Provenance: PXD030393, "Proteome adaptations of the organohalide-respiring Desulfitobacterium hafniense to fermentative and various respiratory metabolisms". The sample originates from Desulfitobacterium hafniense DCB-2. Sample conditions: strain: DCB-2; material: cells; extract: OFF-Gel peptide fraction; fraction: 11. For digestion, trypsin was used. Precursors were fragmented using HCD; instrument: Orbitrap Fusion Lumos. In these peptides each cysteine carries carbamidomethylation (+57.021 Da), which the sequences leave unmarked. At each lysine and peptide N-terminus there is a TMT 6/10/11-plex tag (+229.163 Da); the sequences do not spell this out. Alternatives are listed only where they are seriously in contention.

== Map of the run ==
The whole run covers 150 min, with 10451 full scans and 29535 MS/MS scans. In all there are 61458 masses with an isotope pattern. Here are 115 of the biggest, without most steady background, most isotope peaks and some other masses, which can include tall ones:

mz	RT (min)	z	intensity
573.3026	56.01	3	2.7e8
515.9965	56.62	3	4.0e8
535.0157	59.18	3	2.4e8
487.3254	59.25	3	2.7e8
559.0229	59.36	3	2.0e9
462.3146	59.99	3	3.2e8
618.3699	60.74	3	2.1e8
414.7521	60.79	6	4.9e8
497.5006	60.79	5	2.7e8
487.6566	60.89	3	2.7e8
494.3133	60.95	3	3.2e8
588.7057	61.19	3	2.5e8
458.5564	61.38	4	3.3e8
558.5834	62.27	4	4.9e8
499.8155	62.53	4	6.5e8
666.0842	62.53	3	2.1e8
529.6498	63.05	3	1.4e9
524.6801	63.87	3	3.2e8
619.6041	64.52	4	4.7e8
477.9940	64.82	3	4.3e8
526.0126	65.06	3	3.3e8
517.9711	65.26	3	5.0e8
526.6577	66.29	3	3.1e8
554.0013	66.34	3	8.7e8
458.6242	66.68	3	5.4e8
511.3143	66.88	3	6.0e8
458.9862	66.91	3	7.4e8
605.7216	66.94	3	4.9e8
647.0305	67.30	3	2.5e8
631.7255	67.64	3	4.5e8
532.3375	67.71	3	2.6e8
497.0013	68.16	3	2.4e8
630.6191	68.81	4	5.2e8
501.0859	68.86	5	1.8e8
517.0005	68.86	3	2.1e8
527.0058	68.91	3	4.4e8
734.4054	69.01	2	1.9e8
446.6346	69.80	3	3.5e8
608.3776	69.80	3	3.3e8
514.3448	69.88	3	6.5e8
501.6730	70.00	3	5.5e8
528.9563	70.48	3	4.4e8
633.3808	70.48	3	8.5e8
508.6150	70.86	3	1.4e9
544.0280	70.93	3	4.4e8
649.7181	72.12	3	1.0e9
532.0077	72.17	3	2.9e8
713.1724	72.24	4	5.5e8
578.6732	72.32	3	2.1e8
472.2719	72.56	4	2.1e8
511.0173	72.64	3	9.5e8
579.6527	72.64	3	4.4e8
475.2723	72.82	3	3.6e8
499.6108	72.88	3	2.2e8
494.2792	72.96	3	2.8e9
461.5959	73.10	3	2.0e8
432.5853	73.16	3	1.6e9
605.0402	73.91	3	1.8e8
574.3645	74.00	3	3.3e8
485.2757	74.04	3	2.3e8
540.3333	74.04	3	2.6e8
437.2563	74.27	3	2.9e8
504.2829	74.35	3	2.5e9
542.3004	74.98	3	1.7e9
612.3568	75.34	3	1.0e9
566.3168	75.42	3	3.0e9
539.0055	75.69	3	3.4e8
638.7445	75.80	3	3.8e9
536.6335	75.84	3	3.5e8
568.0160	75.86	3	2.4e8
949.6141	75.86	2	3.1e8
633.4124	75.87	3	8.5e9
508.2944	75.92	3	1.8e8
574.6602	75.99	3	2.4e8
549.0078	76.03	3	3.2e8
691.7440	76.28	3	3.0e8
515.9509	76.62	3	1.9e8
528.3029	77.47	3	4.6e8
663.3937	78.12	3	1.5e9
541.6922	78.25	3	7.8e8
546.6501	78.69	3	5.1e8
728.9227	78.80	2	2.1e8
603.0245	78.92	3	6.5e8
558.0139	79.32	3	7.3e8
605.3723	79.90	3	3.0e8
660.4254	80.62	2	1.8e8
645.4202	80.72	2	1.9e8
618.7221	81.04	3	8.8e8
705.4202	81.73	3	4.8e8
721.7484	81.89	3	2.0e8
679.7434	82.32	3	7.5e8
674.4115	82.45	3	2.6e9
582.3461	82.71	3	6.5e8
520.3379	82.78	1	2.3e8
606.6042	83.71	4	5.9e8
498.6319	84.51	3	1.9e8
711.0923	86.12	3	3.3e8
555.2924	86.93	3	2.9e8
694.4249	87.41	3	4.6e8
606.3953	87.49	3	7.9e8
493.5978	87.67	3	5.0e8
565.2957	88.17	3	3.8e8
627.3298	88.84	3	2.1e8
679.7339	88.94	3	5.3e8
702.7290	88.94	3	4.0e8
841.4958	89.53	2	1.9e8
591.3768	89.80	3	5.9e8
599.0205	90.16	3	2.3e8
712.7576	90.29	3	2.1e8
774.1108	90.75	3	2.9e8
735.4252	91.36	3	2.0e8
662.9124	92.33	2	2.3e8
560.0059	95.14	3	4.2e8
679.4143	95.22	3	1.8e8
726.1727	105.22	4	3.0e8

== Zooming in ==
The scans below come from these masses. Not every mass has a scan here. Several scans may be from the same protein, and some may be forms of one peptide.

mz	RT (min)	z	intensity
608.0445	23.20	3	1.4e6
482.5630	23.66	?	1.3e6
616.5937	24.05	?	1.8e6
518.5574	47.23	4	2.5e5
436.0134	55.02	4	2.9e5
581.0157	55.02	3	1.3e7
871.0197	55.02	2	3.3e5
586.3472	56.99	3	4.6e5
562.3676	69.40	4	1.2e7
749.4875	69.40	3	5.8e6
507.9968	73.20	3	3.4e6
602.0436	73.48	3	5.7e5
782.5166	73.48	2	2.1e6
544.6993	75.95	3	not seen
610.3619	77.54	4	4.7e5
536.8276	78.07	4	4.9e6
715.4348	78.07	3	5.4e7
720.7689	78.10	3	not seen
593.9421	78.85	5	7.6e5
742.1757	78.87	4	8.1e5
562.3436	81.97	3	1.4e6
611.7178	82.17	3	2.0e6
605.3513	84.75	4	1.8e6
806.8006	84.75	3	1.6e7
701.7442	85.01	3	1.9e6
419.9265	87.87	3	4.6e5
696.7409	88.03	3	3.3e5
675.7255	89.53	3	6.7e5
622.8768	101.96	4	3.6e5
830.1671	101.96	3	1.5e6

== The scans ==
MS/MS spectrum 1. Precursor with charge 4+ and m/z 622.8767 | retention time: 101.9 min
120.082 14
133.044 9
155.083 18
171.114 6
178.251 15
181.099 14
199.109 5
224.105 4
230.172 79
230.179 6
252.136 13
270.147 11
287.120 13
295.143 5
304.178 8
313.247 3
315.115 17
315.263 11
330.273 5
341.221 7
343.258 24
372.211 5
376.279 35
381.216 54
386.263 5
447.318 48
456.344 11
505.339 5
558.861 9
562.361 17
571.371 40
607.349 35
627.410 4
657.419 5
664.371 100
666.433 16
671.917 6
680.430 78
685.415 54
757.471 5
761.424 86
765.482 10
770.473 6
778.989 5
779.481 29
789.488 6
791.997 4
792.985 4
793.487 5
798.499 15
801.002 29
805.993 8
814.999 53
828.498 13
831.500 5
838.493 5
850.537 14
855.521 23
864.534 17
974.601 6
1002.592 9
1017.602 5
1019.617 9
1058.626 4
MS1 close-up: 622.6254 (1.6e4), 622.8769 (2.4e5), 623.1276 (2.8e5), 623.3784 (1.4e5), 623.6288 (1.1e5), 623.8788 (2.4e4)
Sequences that fit:
1) ILDNLGFKPTAVPGCAK (prob. 99%)
Matched peaks:
ion	m/z
y1+	376.279
y2+	447.318
y3+	607.349
y3++	304.178
y4+	664.371
y5+	761.424
y5++	381.216
b1+	343.258
b2+	456.344
b3+	571.371
b4+	685.415
b5+	798.499
b6+	855.521
b7+	1002.592
b8++	680.430
b10++	779.481
b11++	814.999
b12++	864.534
b6-NH3+	838.493
b8-NH3++	671.917
b10-H2O++	770.473
b11-H2O++	805.993
a1+	315.263
a4+	657.419
a7+	974.601
int(PG)	155.083
int(LG)	171.114
int(PT-H2O)	181.099
int(PT)	199.109
int(PTA-H2O)	252.136
int(PTA)	270.147
int(PGC)	315.115
int(FK)	505.339
int(GFK)	562.361
int(KPTA)	627.410
imm. F	120.082
imm. C(cam)	133.044
cleaved tag	230.172

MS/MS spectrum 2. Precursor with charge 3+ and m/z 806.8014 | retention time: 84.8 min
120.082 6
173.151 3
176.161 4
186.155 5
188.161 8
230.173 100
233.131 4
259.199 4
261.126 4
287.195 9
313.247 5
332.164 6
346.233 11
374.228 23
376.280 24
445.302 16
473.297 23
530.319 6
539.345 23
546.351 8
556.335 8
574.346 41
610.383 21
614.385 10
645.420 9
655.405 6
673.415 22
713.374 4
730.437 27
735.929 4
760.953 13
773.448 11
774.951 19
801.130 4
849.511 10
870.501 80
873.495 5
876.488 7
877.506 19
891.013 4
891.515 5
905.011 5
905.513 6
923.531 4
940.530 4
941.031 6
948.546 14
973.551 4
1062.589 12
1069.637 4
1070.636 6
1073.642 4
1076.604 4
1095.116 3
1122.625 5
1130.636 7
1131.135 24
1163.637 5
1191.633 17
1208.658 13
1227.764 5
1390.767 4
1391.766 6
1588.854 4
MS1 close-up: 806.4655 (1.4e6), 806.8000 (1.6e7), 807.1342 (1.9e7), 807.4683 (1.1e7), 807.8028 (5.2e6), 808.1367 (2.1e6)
Sequences that fit:
1) GSVTVGFANEKPYAYK (prob. 99%)
Matched peaks:
ion	m/z
y1+	376.280
y2+	539.345
y3+	610.383
y4+	773.448
y5+	870.501
y6+	1227.764
y6++	614.385
y8++	735.929
y11++	873.495
y13++	973.551
b1+	287.195
b2+	374.228
b3+	473.297
b4+	574.346
b5+	673.415
b6+	730.437
b7+	877.506
b8+	948.546
b9+	1062.589
b10+	1191.633
b11++	774.951
b13++	905.011
b14++	940.530
b4-H2O+	556.335
b5-H2O+	655.405
a1+	259.199
a2+	346.233
a3+	445.302
a4+	546.351
a5+	645.420
a7+	849.511
a10+	1163.637
prec-NH3+++	801.130
int(PY-CO)	233.131
int(PY)	261.126
int(PYA)	332.164
imm. F	120.082
cleaved tag	230.173
b13++ M+1	905.513
b14++ M+1	941.031

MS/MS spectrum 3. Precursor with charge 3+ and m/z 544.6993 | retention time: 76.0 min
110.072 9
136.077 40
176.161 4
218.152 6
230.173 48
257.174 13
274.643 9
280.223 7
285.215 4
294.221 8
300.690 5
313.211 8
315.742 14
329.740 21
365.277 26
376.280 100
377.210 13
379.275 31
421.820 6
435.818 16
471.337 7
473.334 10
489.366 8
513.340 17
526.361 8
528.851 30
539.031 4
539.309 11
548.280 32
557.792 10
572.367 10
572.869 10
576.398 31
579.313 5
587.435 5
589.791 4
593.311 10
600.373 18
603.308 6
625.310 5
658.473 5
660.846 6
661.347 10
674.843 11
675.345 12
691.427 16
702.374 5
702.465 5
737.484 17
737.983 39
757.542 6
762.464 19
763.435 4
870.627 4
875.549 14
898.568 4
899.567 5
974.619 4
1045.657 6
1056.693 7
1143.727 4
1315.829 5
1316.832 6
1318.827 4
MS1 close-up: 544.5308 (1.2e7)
Sequences that fit:
1) KAVLADSIK (prob. 99%)
Matched peaks:
ion	m/z
y1+	376.280
y2+	489.366
y3+	576.398
y4+	691.427
y5+	762.464
y6+	875.549
y7+	974.619
y8+	1045.657
b1+	587.435
b1++	294.221
b2+	658.473
b2++	329.740
b3+	757.542
b3++	379.275
b4+	870.627
b4++	435.818
b5++	471.337
b6+	1056.693
b6++	528.851
b7+	1143.727
b7++	572.367
cleaved tag	230.173
b7++ M+1	572.869

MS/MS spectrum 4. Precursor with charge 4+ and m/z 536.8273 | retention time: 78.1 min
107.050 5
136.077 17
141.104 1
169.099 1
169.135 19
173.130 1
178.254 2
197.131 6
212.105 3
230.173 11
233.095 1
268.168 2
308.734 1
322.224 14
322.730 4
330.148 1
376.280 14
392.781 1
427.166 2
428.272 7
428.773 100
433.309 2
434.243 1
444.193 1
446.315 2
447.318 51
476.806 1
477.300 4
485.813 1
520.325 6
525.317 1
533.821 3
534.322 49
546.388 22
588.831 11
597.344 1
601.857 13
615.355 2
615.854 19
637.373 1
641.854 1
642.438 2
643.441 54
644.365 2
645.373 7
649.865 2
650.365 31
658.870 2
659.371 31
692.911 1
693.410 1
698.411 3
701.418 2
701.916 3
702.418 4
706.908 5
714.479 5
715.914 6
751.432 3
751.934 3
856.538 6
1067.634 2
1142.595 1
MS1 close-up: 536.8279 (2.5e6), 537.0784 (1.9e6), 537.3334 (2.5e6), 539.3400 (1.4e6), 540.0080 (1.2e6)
Sequences that fit:
1) GKPDPNYSLAPVAK (prob. 99%)
Matched peaks:
ion	m/z
y1+	376.280
y2+	447.318
y3+	546.388
y4+	643.441
y4++	322.224
y5+	714.479
b2++	322.730
b4+	856.538
b4++	428.773
b5++	477.300
b6+	1067.634
b6++	534.322
b7++	615.854
b8++	659.371
b9++	715.914
b10++	751.432
b6-H2O++	525.317
b8-H2O++	650.365
b9-H2O++	706.908
int(AP-CO)	141.104
int(AP)	169.099
int(PV-CO)	169.135
int(PV)	197.131
int(PN)	212.105
int(APV)	268.168
imm. Y	136.077
cleaved tag	230.173
b10++ M+1	751.934

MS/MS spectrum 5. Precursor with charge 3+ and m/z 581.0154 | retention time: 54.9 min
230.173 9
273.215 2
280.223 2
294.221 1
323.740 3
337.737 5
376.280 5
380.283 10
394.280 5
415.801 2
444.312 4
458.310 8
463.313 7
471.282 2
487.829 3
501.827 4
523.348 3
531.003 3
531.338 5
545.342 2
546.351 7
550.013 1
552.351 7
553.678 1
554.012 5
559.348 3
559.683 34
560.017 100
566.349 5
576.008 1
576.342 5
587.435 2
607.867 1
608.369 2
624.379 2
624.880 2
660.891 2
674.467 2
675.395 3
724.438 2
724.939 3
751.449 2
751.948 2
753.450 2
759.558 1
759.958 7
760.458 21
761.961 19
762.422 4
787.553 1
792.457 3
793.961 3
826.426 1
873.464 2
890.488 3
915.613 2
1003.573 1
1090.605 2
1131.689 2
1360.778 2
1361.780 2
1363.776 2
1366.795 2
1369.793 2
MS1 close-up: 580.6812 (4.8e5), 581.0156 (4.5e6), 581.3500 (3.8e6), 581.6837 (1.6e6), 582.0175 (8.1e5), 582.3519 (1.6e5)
Sequences that fit:
1) KSIQSEM[+15.9949]SK (prob. 90%)
Matched peaks:
ion	m/z
y1+	376.280
y2+	463.313
y5+	826.426
b1+	587.435
b1++	294.221
b2+	674.467
b2++	337.737
b3+	787.553
b3++	394.280
b4+	915.613
b4++	458.310
b5++	501.827
b6+	1131.689
b6++	566.349
y3-CH4SO+	546.351
y4-CH4SO+	675.395
y6-CH4SO+	890.488
y7-CH4SO+	1003.573
y8-CH4SO+	1090.605
a3+	759.558
prec-CH4SO+++	559.683
cleaved tag	230.173

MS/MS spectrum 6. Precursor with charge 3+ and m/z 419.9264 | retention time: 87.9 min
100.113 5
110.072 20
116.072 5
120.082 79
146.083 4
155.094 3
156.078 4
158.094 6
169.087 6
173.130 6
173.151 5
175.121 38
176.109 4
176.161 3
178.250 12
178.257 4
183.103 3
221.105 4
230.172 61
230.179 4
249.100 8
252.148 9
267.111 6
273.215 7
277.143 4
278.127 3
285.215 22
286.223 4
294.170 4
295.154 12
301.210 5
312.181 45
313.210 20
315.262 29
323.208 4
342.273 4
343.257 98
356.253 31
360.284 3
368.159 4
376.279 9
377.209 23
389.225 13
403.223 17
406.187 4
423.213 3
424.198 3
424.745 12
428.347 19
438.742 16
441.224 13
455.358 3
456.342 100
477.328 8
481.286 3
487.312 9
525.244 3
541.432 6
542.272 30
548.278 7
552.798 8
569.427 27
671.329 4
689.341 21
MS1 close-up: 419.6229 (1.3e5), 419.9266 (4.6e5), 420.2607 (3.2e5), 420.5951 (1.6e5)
Sequences that fit:
1) LIIFTEHR (prob. 99%)
Matched peaks:
ion	m/z
y1+	175.121
y2+	312.181
y3+	441.224
y4+	542.272
y5+	689.341
b1+	343.257
b2+	456.342
b3+	569.427
y1-NH3+	158.094
y2-H2O+	294.170
y2-NH3+	295.154
y3-H2O+	423.213
y3-NH3+	424.198
y4-NH3+	525.244
y5-H2O+	671.329
a1+	315.262
a2+	428.347
a3+	541.432
int(EH-H2O)	249.100
int(EH)	267.111
int(TEH)	368.159
imm. H	110.072
imm. F	120.082
cleaved tag	230.172

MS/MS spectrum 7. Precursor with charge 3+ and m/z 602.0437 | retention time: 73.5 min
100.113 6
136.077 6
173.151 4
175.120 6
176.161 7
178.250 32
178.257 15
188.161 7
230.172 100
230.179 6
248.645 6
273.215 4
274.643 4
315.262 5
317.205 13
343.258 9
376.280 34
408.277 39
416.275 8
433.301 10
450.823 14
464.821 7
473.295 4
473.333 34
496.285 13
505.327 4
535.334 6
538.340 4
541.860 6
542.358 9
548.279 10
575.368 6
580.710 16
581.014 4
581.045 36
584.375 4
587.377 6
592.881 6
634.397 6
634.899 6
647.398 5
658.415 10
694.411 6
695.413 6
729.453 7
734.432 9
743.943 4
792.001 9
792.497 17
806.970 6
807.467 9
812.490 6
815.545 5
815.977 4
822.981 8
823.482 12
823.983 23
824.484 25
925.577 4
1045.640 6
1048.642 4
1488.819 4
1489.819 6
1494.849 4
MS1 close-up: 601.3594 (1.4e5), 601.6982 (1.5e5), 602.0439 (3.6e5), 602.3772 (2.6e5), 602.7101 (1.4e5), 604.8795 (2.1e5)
Sequences that fit:
1) LKDIM[+15.9949]AANPK (prob. 98%)
Matched peaks:
ion	m/z
y1+	376.280
y2+	473.333
y3+	587.377
y4+	658.415
y5+	729.453
b1+	343.258
b3+	815.545
b3++	408.277
b4++	464.821
b5++	538.340
y6-CH4SO+	812.490
y7-CH4SO+	925.577
a1+	315.262
prec-CH4SO+++	580.710
cleaved tag	230.172

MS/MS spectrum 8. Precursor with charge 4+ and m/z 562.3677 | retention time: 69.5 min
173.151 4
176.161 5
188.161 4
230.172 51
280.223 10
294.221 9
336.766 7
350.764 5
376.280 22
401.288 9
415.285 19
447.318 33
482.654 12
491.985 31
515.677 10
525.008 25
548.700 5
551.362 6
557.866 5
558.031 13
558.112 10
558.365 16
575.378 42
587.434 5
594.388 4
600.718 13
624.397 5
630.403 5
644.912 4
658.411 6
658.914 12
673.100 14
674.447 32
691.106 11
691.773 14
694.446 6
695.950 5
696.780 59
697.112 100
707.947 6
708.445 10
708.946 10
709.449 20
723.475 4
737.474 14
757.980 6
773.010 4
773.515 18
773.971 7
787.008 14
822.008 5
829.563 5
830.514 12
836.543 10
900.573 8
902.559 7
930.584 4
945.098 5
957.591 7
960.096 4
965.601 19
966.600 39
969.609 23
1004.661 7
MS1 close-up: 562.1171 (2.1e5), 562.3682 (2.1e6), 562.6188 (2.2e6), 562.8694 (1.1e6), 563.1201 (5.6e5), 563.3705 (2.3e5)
Sequences that fit:
1) KLETGKEVVQAK (prob. 99%)
Matched peaks:
ion	m/z
y1+	376.280
y2+	447.318
y3+	575.378
y4+	674.447
y5+	773.515
y6+	902.559
y9++	709.449
y10++	773.971
y11++	830.514
b1+	587.434
b1++	294.221
b2++	350.764
b3+	829.563
b3++	415.285
b7++	737.474
b7+++	491.985
b8++	787.008
b8+++	525.008
b9++	836.543
b9+++	558.031
b10++	900.573
b10+++	600.718
b11+++	624.397
y11-NH3++	822.008
prec-H2O++++	557.866
prec-NH3++++	558.112
cleaved tag	230.172
prec-NH3++++ M+1	558.365

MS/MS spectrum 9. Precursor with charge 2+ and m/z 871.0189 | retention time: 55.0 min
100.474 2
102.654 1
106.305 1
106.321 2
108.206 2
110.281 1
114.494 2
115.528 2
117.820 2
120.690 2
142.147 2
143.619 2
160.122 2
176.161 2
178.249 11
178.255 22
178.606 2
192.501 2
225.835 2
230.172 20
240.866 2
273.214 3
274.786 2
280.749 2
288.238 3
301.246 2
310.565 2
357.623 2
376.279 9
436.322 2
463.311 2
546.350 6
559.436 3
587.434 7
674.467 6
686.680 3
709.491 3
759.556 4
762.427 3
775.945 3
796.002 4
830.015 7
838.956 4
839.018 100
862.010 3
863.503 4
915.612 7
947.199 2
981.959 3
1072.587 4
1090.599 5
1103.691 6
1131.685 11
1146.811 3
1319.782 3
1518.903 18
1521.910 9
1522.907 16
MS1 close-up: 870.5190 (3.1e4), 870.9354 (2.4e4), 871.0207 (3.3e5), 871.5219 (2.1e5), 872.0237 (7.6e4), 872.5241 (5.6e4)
Same neutral mass as scan 5, at another charge and at about the same time. Recurring here: scan 5's b1+, b2+, b4+, b6+, y1+ and y2+.
Sequences that fit:
1) KSIQSEM[+15.9949]SK (prob. 90%)
Matched peaks:
ion	m/z
y1+	376.279
y2+	463.311
b1+	587.434
b2+	674.467
b4+	915.612
b6+	1131.685
y3-CH4SO+	546.350
y5-CH4SO+	762.427
y8-CH4SO+	1090.599
a1+	559.436
a3+	759.556
a6+	1103.691
prec-CH4SO++	839.018
prec-H2O++	862.010
cleaved tag	230.172

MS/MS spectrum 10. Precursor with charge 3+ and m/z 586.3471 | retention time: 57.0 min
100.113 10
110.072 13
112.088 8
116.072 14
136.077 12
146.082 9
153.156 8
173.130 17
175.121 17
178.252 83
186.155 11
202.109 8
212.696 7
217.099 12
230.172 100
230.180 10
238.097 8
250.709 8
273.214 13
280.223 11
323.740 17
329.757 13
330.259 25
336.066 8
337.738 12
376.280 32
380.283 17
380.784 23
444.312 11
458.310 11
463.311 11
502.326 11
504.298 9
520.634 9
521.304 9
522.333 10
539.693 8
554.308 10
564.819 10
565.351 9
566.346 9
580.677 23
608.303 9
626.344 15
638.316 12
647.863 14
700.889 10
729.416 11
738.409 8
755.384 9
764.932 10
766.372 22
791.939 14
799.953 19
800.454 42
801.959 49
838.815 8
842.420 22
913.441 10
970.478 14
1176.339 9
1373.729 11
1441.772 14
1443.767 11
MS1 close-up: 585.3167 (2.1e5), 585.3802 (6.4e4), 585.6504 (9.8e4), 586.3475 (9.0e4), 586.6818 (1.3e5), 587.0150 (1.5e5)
Relative to scan 5, this peptide measures about 16.00 Da heavier. The peaks in common include that scan's b2++, b4++, b6++, y1+ and y2+. Shifted by that mass: scan 5's y5+ to 842.420.
Sequences that fit:
1) KSIQSEM[+31.9898]SK (prob. 90%)
Matched peaks:
ion	m/z
y1+	376.280
y2+	463.311
y3+	626.344
y4+	755.384
y5+	842.420
y6+	970.478
b2++	337.738
b4++	458.310
b6++	566.346
b7++	647.863
prec-NH3+++	580.677
cleaved tag	230.172

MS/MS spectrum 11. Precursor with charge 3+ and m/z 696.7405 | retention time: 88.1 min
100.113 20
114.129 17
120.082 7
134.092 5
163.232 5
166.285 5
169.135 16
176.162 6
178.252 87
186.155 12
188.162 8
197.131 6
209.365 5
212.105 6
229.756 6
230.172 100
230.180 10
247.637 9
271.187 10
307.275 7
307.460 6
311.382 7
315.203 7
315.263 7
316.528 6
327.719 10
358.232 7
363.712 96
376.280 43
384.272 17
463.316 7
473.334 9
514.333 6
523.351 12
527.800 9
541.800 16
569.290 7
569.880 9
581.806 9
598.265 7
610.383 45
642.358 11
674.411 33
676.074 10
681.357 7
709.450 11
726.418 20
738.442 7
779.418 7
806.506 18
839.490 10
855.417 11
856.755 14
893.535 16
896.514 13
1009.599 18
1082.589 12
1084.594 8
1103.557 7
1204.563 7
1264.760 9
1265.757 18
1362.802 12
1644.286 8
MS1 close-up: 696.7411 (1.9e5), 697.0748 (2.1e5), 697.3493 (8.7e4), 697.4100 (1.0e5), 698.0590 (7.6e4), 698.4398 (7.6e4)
Sequences that fit:
1) QRPN[+0.9840]GIGEISPVSFK (prob. 98%)
Matched peaks:
ion	m/z
y1+	376.280
y2+	523.351
y3+	610.383
y4+	709.450
y5+	806.506
y6+	893.535
y11+	1362.802
b1+	358.232
b2+	514.333
b4+	726.418
b4++	363.712
b6+	896.514
b8+	1082.589
b8++	541.800
imm. F	120.082
cleaved tag	230.172

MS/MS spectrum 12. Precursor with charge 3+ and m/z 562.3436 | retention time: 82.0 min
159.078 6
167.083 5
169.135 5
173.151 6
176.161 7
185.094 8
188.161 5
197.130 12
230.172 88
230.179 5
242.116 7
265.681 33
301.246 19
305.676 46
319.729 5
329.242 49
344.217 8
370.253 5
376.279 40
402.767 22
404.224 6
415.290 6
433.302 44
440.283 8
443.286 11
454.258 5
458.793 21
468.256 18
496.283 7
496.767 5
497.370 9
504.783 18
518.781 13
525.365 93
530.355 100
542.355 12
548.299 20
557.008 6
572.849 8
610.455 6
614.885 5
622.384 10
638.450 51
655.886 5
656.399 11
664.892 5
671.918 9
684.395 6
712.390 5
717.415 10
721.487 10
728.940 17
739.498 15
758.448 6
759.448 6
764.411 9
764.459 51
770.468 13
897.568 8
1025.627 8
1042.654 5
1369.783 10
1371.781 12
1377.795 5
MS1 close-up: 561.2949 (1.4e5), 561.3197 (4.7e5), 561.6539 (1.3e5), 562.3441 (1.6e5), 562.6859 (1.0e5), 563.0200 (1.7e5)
Sequences that fit: no reliable match

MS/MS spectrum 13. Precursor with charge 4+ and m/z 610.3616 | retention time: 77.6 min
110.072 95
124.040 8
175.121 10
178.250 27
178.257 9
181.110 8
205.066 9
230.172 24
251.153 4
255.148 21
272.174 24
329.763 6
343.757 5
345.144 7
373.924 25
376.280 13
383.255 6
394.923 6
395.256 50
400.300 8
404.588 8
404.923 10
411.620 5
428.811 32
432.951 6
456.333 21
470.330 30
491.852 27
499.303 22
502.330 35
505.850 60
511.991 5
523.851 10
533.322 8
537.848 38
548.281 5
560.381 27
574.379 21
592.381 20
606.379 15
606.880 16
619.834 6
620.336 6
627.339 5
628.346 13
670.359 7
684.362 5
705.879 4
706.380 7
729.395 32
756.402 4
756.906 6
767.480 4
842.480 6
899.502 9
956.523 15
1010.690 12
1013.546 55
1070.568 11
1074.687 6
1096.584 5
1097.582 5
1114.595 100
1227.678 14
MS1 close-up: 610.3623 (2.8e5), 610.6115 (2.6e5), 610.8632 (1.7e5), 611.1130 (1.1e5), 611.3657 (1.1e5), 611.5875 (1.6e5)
Sequences that fit:
1) KVLGM[+15.9949]AHITGGGLTENIPR (prob. 99%)
Matched peaks:
ion	m/z
y1+	175.121
y2+	272.174
y4+	499.303
y5+	628.346
y6+	729.395
y7+	842.480
y8+	899.502
y9+	956.523
y10+	1013.546
y11+	1114.595
y12+	1227.678
b2++	343.757
b3++	400.300
b4++	428.811
b5++	502.330
b6+	1074.687
b6++	537.848
b7++	606.379
b7+++	404.588
y2-NH3+	255.148
y11-H2O+	1096.584
y11-NH3+	1097.582
b6-CH4SO+	1010.690
int(GM[+15.9949])	205.066
int(HI)	251.153
int(TEN)	345.144
imm. H	110.072
cleaved tag	230.172
b7+++ M+1	404.923
b7++ M+1	606.880

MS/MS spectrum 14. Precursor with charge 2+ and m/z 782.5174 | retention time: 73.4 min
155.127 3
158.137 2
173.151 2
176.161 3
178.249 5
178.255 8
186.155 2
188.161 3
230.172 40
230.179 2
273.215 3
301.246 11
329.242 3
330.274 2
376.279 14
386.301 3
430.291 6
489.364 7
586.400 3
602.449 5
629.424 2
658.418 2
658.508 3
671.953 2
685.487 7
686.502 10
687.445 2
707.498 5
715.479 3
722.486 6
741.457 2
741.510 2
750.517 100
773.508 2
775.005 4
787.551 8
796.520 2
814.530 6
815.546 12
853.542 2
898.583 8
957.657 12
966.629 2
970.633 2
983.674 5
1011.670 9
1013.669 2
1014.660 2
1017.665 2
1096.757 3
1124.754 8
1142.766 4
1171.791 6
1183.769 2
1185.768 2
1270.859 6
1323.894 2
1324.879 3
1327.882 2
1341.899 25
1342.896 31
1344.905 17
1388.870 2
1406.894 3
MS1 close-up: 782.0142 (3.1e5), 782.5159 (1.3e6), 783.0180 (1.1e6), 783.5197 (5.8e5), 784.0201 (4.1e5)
Sequences that fit:
1) VKEM[+15.9949]ILK (prob. 70%)
2) another sequence or form (prob. 30%)
Matched peaks:
ion	m/z
y1+	376.279
y2+	489.364
y3+	602.449
b1+	329.242
b2+	686.502
b3+	815.546
y4-CH4SO+	685.487
y5-CH4SO+	814.530
y6-CH4SO+	1171.791
b4-CH4SO+	898.583
b5-CH4SO+	1011.670
b6-CH4SO+	1124.754
a1+	301.246
a2+	658.508
a3+	787.551
prec-CH4SO++	750.517
prec-H2O++	773.508
cleaved tag	230.172

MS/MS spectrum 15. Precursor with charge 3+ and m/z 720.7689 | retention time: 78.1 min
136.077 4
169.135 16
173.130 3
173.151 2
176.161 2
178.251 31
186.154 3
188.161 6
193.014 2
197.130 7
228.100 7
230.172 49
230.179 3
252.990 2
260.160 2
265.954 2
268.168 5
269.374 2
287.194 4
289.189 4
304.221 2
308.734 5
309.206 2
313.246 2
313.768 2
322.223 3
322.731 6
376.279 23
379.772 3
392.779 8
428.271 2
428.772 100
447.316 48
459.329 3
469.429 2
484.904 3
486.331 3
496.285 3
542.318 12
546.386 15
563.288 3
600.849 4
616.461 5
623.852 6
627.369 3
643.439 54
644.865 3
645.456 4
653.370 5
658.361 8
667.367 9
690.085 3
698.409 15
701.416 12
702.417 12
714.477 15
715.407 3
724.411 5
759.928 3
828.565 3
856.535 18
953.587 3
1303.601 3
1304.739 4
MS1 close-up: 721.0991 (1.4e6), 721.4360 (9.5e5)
Compared with scan 4, the neutral mass is about 16.00 Da heavier. Shared peaks include that scan's b4+, b4++, y1+, y2+, y3+, y4+, y4++ and y5+. Shifted by that mass, divided by the ion's charge: scan 4's b6++ to 542.318, b7++ to 623.852, b8++ to 667.367.
Sequences that fit:
1) GKPDP[+15.9949]NYSLAPVAK (prob. 65%)
2) another sequence or form (prob. 35%)
Matched peaks:
ion	m/z
y1+	376.279
y2+	447.316
y3+	546.386
y4+	643.439
y4++	322.223
y5+	714.477
b1+	287.194
b2++	322.731
b4+	856.535
b4++	428.772
b6++	542.318
b7++	623.852
b8++	667.367
b8-H2O++	658.361
a2+	616.461
int(PV-CO)	169.135
int(PV)	197.130
int(P[+15.9949]N)	228.100
int(APV)	268.168
imm. Y	136.077
cleaved tag	230.172

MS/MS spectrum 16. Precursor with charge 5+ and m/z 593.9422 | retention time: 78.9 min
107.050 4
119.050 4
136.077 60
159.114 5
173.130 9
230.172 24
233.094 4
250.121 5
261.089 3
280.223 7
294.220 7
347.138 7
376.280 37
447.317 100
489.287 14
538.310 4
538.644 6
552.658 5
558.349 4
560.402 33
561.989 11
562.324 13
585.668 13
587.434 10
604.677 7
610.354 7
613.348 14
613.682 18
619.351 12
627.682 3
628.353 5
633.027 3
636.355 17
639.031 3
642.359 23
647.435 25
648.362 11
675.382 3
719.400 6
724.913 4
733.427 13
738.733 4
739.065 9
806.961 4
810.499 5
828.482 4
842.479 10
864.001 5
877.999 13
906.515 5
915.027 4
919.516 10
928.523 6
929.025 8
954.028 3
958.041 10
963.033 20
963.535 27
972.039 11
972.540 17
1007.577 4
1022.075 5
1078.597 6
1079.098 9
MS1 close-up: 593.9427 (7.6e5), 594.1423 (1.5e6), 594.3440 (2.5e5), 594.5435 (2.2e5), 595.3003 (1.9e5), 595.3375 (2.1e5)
Sequences that fit:
1) KPFHERPDFAATSVNYSIAK (prob. 99%)
Matched peaks:
ion	m/z
y1+	376.280
y2+	447.317
y3+	560.402
y4+	647.435
y5+	810.499
b1+	587.434
b1++	294.220
b8++	733.427
b8+++	489.287
b9++	806.961
b9+++	538.310
b10++	842.479
b10+++	561.989
b11++	877.999
b11+++	585.668
b12++	928.523
b12+++	619.351
b13++	972.039
b13+++	648.362
b15++	1078.597
b15+++	719.400
b8-NH3++	724.913
b12-H2O++	919.516
b13-H2O++	963.033
b13-NH3++	963.535
imm. Y	136.077
cleaved tag	230.172
b9+++ M+1	538.644
b10+++ M+1	562.324
b12++ M+1	929.025
b13++ M+1	972.540
b15++ M+1	1079.098

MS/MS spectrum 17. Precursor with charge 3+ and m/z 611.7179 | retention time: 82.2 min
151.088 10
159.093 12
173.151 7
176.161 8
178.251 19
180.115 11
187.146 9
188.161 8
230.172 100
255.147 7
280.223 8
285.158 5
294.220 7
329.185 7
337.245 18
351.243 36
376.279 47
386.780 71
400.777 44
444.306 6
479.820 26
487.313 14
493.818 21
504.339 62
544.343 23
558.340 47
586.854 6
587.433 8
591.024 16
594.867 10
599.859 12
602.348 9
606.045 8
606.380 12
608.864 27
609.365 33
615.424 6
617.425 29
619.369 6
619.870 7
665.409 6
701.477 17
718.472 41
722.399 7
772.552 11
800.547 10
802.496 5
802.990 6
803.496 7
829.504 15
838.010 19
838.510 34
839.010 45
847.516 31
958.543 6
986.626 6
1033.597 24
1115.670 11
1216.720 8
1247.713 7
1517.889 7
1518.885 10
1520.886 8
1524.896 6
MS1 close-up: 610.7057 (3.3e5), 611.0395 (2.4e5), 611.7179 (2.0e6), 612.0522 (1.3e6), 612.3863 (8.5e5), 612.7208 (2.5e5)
Sequences that fit:
1) KNVWETIQK (prob. 99%)
Matched peaks:
ion	m/z
y1+	376.279
y2+	504.339
y3+	617.425
y4+	718.472
y5+	847.516
y6+	1033.597
b1+	587.433
b1++	294.220
b2+	701.477
b2++	351.243
b3+	800.547
b3++	400.777
b4+	986.626
b4++	493.818
b5+	1115.670
b5++	558.340
b6+	1216.720
b6++	608.864
b7++	665.409
y2-NH3+	487.313
y5-H2O+	829.504
b6-H2O++	599.859
a3+	772.552
prec-NH3+++	606.045
imm. W	159.093
cleaved tag	230.172
prec-NH3+++ M+1	606.380
b6++ M+1	609.365

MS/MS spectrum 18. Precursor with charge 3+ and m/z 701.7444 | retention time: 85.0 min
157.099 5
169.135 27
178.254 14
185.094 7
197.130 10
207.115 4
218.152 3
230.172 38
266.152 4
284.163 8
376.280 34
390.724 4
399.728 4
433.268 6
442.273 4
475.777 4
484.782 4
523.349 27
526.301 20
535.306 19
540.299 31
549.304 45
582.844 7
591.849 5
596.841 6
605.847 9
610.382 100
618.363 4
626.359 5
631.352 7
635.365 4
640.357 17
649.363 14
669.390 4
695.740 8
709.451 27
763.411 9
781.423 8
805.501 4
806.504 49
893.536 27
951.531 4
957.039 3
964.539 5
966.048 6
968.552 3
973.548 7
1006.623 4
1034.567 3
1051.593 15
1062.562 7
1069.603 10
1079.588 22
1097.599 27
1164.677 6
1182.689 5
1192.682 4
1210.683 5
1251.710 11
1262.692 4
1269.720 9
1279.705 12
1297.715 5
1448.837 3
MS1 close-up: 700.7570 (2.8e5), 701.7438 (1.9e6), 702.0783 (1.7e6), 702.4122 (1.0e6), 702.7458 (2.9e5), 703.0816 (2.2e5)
Relative to scan 11, the neutral mass is about 15.01 Da heavier. The peaks in common include scan 11's y1+, y2+, y3+, y4+, y5+ and y6+. Shifted by that mass, divided by the ion's charge: scan 11's b8+ to 1097.599, b8++ to 549.304.
Sequences that fit:
1) QRP[+15.9949]NGIGEISPVSFK (prob. 70%)
2) another sequence or form (prob. 30%)
Matched peaks:
ion	m/z
y1+	376.280
y2+	523.349
y3+	610.382
y4+	709.451
y5+	806.504
y6+	893.536
y7+	1006.623
y9+	1192.682
b5++	399.728
b7+	968.552
b7++	484.782
b8+	1097.599
b8++	549.304
b9+	1210.683
b9++	605.847
b10+	1297.715
b10++	649.363
b5-NH3+	781.423
b5-H2O++	390.724
b7-NH3+	951.531
b7-H2O++	475.777
b8-H2O+	1079.588
b8-H2O++	540.299
b10-H2O+	1279.705
b10-H2O++	640.357
a8+	1069.603
a9+	1182.689
a10+	1269.720
prec-H2O+++	695.740
int(SP-CO)	157.099
int(PV-CO)	169.135
int(SP)	185.094
int(PV)	197.130
int(SPV-H2O)	266.152
int(SPV)	284.163
cleaved tag	230.172

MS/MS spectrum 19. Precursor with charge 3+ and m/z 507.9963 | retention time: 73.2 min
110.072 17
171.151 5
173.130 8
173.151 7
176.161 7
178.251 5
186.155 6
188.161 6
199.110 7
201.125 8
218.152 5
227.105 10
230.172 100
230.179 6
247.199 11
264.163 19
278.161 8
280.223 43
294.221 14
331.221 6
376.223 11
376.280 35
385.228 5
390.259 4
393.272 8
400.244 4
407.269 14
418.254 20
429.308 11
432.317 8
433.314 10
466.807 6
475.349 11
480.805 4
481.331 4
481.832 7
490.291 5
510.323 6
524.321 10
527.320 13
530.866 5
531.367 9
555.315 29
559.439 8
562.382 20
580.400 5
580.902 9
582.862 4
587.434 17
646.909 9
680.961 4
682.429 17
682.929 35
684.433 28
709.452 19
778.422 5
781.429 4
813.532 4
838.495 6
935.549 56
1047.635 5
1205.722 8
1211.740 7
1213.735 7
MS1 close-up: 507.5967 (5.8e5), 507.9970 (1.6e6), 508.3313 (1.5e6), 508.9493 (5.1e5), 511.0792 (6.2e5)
Sequences that fit:
1) KPEFSVK (prob. 99%)
Matched peaks:
ion	m/z
y1+	376.280
y2+	475.349
y3+	562.382
y4+	709.452
y5+	838.495
y6+	935.549
b1+	587.434
b1++	294.221
b3+	813.532
b3++	407.269
b4++	480.805
b5+	1047.635
b5++	524.321
a1+	559.439
cleaved tag	230.172

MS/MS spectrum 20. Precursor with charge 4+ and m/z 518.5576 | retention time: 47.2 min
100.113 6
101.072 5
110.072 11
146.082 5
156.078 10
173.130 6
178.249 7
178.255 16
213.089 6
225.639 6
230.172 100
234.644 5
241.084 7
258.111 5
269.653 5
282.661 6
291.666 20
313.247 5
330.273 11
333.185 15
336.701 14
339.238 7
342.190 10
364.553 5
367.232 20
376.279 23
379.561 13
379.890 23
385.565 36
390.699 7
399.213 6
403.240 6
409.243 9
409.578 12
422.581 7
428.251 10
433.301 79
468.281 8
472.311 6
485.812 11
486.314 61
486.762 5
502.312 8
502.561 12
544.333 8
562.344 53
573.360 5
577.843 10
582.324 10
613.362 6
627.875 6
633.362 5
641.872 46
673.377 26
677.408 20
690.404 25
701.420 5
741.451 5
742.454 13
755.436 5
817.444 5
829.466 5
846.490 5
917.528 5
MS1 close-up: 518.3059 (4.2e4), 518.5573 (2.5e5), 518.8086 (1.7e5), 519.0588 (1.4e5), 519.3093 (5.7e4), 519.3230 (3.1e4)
Sequences that fit:
1) HTNTNKAGVQEGK (prob. 99%)
Matched peaks:
ion	m/z
y1+	376.279
y2+	433.301
y3+	562.344
y4+	690.404
y6+	846.490
y7+	917.528
b1+	367.232
b2+	468.281
b2++	234.644
b3+	582.324
b3++	291.666
b4++	342.190
b5++	399.213
b6++	577.843
b6+++	385.565
b7++	613.362
b7+++	409.243
b8++	641.872
b8+++	428.251
b10++	755.436
y3-H2O+	544.333
y4-NH3+	673.377
y4-H2O++	336.701
y6-NH3+	829.466
b2-H2O++	225.639
b3-H2O++	282.661
b4-H2O++	333.185
b5-NH3++	390.699
b8-NH3++	633.362
a1+	339.238
int(QE)	258.111
int(NK)	472.311
int(TNK)	573.360
imm. Q	101.072
imm. H	110.072
cleaved tag	230.172
b7+++ M+1	409.578

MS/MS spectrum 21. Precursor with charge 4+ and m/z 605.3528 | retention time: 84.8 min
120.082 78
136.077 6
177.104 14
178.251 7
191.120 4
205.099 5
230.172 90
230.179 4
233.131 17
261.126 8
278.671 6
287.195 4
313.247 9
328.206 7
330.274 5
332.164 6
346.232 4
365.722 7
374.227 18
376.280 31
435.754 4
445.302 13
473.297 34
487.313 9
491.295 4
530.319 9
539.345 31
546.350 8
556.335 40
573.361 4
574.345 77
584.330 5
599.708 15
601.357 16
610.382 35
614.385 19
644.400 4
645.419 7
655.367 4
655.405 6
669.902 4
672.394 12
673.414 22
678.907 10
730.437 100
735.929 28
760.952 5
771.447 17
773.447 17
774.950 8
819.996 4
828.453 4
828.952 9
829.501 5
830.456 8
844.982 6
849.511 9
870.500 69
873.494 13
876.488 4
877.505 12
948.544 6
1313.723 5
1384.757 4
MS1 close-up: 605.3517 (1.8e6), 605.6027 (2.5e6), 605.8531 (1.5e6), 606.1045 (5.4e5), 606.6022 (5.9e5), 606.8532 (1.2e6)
The same neutral mass as scan 2, in a different charge state and at about the same time. Shared peaks include scan 2's y1+, y2+, y3+, y4+, y5+, y6++, y8++ and y11++.
Sequences that fit:
1) GSVTVGFANEKPYAYK (prob. 99%)
Matched peaks:
ion	m/z
y1+	376.280
y2+	539.345
y3+	610.382
y4+	773.447
y5+	870.500
y5++	435.754
y6++	614.385
y7++	678.907
y8++	735.929
y9++	771.447
y10++	844.982
y11++	873.494
b1+	287.195
b2+	374.227
b3+	473.297
b4+	574.345
b5+	673.414
b6+	730.437
b7+	877.505
b8+	948.544
b11++	774.950
y7-H2O++	669.902
b4-H2O+	556.335
b5-H2O+	655.405
a2+	346.232
a3+	445.302
a4+	546.350
a5+	645.419
a7+	849.511
int(GF-CO)	177.104
int(GF)	205.099
int(PY-CO)	233.131
int(PY)	261.126
int(PYA)	332.164
int(EK)	487.313
int(NEK)	601.357
int(ANEK)	672.394
imm. F	120.082
imm. Y	136.077
cleaved tag	230.172

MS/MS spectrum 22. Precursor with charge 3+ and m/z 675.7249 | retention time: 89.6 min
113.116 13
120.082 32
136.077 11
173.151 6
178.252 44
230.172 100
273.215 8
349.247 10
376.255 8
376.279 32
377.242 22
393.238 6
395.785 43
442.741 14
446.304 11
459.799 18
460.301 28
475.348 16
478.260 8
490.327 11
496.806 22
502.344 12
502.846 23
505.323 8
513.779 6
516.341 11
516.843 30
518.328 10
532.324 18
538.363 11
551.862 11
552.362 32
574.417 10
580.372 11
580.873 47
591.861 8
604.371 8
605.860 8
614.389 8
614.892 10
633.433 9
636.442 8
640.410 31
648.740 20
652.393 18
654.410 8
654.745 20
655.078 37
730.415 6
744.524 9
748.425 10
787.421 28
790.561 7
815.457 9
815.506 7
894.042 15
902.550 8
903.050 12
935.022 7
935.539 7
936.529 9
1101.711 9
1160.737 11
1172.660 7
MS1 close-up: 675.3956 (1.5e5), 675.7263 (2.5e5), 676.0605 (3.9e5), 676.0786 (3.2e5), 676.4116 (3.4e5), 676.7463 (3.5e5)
Sequences that fit:
1) KFSGNAFYFEK (prob. 90%)
Matched peaks:
ion	m/z
y1+	376.279
y2+	505.323
y3+	652.393
y4+	815.457
b5++	496.806
b6++	532.324
b7++	605.860
imm. F	120.082
imm. Y	136.077
cleaved tag	230.172

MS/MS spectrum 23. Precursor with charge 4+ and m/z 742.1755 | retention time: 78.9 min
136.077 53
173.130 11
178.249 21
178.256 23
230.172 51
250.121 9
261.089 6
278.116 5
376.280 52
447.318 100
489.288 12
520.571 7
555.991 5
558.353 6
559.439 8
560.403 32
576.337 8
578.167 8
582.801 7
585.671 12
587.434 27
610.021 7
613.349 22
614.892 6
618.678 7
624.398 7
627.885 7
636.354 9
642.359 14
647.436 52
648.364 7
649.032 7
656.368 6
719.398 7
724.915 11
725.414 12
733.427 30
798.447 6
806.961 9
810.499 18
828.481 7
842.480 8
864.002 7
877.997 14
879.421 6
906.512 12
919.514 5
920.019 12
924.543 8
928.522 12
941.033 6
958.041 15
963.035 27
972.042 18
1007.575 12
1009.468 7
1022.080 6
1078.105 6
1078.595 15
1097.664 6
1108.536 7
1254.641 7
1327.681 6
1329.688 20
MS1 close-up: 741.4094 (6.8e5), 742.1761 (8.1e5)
The same neutral mass as scan 16, in a different charge state and at about the same time. The peaks in common include that scan's b13+++, b15++, b15+++, y1+, y2+, y3+, y4+ and y5+.
Sequences that fit:
1) KPFHERPDFAATSVNYSIAK (prob. 99%)
Matched peaks:
ion	m/z
y1+	376.280
y2+	447.318
y3+	560.403
y4+	647.436
y5+	810.499
y6+	924.543
b1+	587.434
b5+	1097.664
b8++	733.427
b8+++	489.288
b9++	806.961
b10++	842.480
b11++	877.997
b11+++	585.671
b12++	928.522
b13++	972.042
b13+++	648.364
b15++	1078.595
b15+++	719.398
b8-NH3++	724.915
b9-NH3++	798.447
b12-H2O++	919.514
b12-NH3++	920.019
b13-H2O++	963.035
a1+	559.439
int(NY-CO)	250.121
int(NY)	278.116
imm. Y	136.077
cleaved tag	230.172
b8-NH3++ M+1	725.414

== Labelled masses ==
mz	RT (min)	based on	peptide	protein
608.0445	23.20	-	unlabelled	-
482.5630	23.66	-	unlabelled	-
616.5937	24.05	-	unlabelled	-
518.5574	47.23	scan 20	HTNTNKAGVQEGK	CRISPR-associated protein TM1801 (B8FSK8)
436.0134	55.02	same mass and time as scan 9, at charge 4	KSIQSEM[+15.9949]SK	CRISPR-associated protein TM1801 (B8FSK8)
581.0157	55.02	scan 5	KSIQSEM[+15.9949]SK	CRISPR-associated protein TM1801 (B8FSK8)
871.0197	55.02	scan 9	KSIQSEM[+15.9949]SK	CRISPR-associated protein TM1801 (B8FSK8)
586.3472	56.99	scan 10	KSIQSEM[+31.9898]SK	CRISPR-associated protein TM1801 (B8FSK8)
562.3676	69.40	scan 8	KLETGKEVVQAK	Electron transfer flavoprotein small subunit (B8FX81)
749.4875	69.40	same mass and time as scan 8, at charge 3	KLETGKEVVQAK	Electron transfer flavoprotein small subunit (B8FX81)
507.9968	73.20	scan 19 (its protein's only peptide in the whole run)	KPEFSVK	Transcriptional regulator, AraC family (B8FUQ5) (rests on one peptide)
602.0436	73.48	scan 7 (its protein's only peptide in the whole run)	LKDIM[+15.9949]AANPK	Nitrite and sulphite reductase 4Fe-4S region (B8FZY6) (rests on one peptide)
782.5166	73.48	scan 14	VKEM[+15.9949]ILK (uncertain)	Probable nitronate monooxygenase (B8FRS5), if the peptide is right
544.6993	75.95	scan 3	KAVLADSIK	ABC transporter related (B8G1K4)
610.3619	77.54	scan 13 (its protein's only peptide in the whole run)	KVLGM[+15.9949]AHITGGGLTENIPR	purM (rests on one peptide)
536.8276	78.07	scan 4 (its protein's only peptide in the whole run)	GKPDPNYSLAPVAK	pgk (rests on one peptide)
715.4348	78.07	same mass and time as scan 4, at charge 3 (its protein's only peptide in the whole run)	GKPDPNYSLAPVAK	pgk (rests on one peptide)
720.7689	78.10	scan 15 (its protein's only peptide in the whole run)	GKPDP[+15.9949]NYSLAPVAK (uncertain)	pgk, if the peptide is right (rests on one peptide)
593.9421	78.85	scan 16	KPFHERPDFAATSVNYSIAK	Helicase domain protein (B8FV56)
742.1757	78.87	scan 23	KPFHERPDFAATSVNYSIAK	Helicase domain protein (B8FV56)
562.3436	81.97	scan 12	unlabelled	-
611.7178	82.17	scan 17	KNVWETIQK	ABC transporter related (B8G1K4)
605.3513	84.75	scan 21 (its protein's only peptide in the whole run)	GSVTVGFANEKPYAYK	Ectoine/hydroxyectoine ABC transporter solute-binding protein (B8FW24) (rests on one peptide)
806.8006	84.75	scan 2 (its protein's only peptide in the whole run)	GSVTVGFANEKPYAYK	Ectoine/hydroxyectoine ABC transporter solute-binding protein (B8FW24) (rests on one peptide)
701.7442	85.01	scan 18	QRP[+15.9949]NGIGEISPVSFK (uncertain)	CRISPR-associated protein TM1801 (B8FSK8), if the peptide is right
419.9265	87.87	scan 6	LIIFTEHR	Helicase domain protein (B8FV56)
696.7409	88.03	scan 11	QRPN[+0.9840]GIGEISPVSFK	CRISPR-associated protein TM1801 (B8FSK8)
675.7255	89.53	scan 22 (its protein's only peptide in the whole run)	KFSGNAFYFEK	lipoate--protein ligase (B8FYJ4) (rests on one peptide)
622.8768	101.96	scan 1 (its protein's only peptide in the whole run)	ILDNLGFKPTAVPGCAK	Aspartokinase (B8FQY9) (rests on one peptide)
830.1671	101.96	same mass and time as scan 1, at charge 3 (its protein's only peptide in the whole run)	ILDNLGFKPTAVPGCAK	Aspartokinase (B8FQY9) (rests on one peptide)

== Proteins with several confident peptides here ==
- Scans 3 and 17: 2 peptides of ABC transporter related (Dhaf_3238, B8G1K4). These scans cover residues 109-117 and 172-180 of its 304 residues.
- Scans 5, 9, 10, 11 and 20: 3 peptides of CRISPR-associated protein TM1801 (Dhaf_2185, B8FSK8). These scans cover residues 33-47, 87-95 and 155-167 of its 294 residues. Scan 18 may belong here too.
- Scans 6, 16 and 23: 2 peptides of Helicase domain protein (Dhaf_0637, B8FV56). These scans cover residues 501-508 and 1137-1156 of its 1168 residues.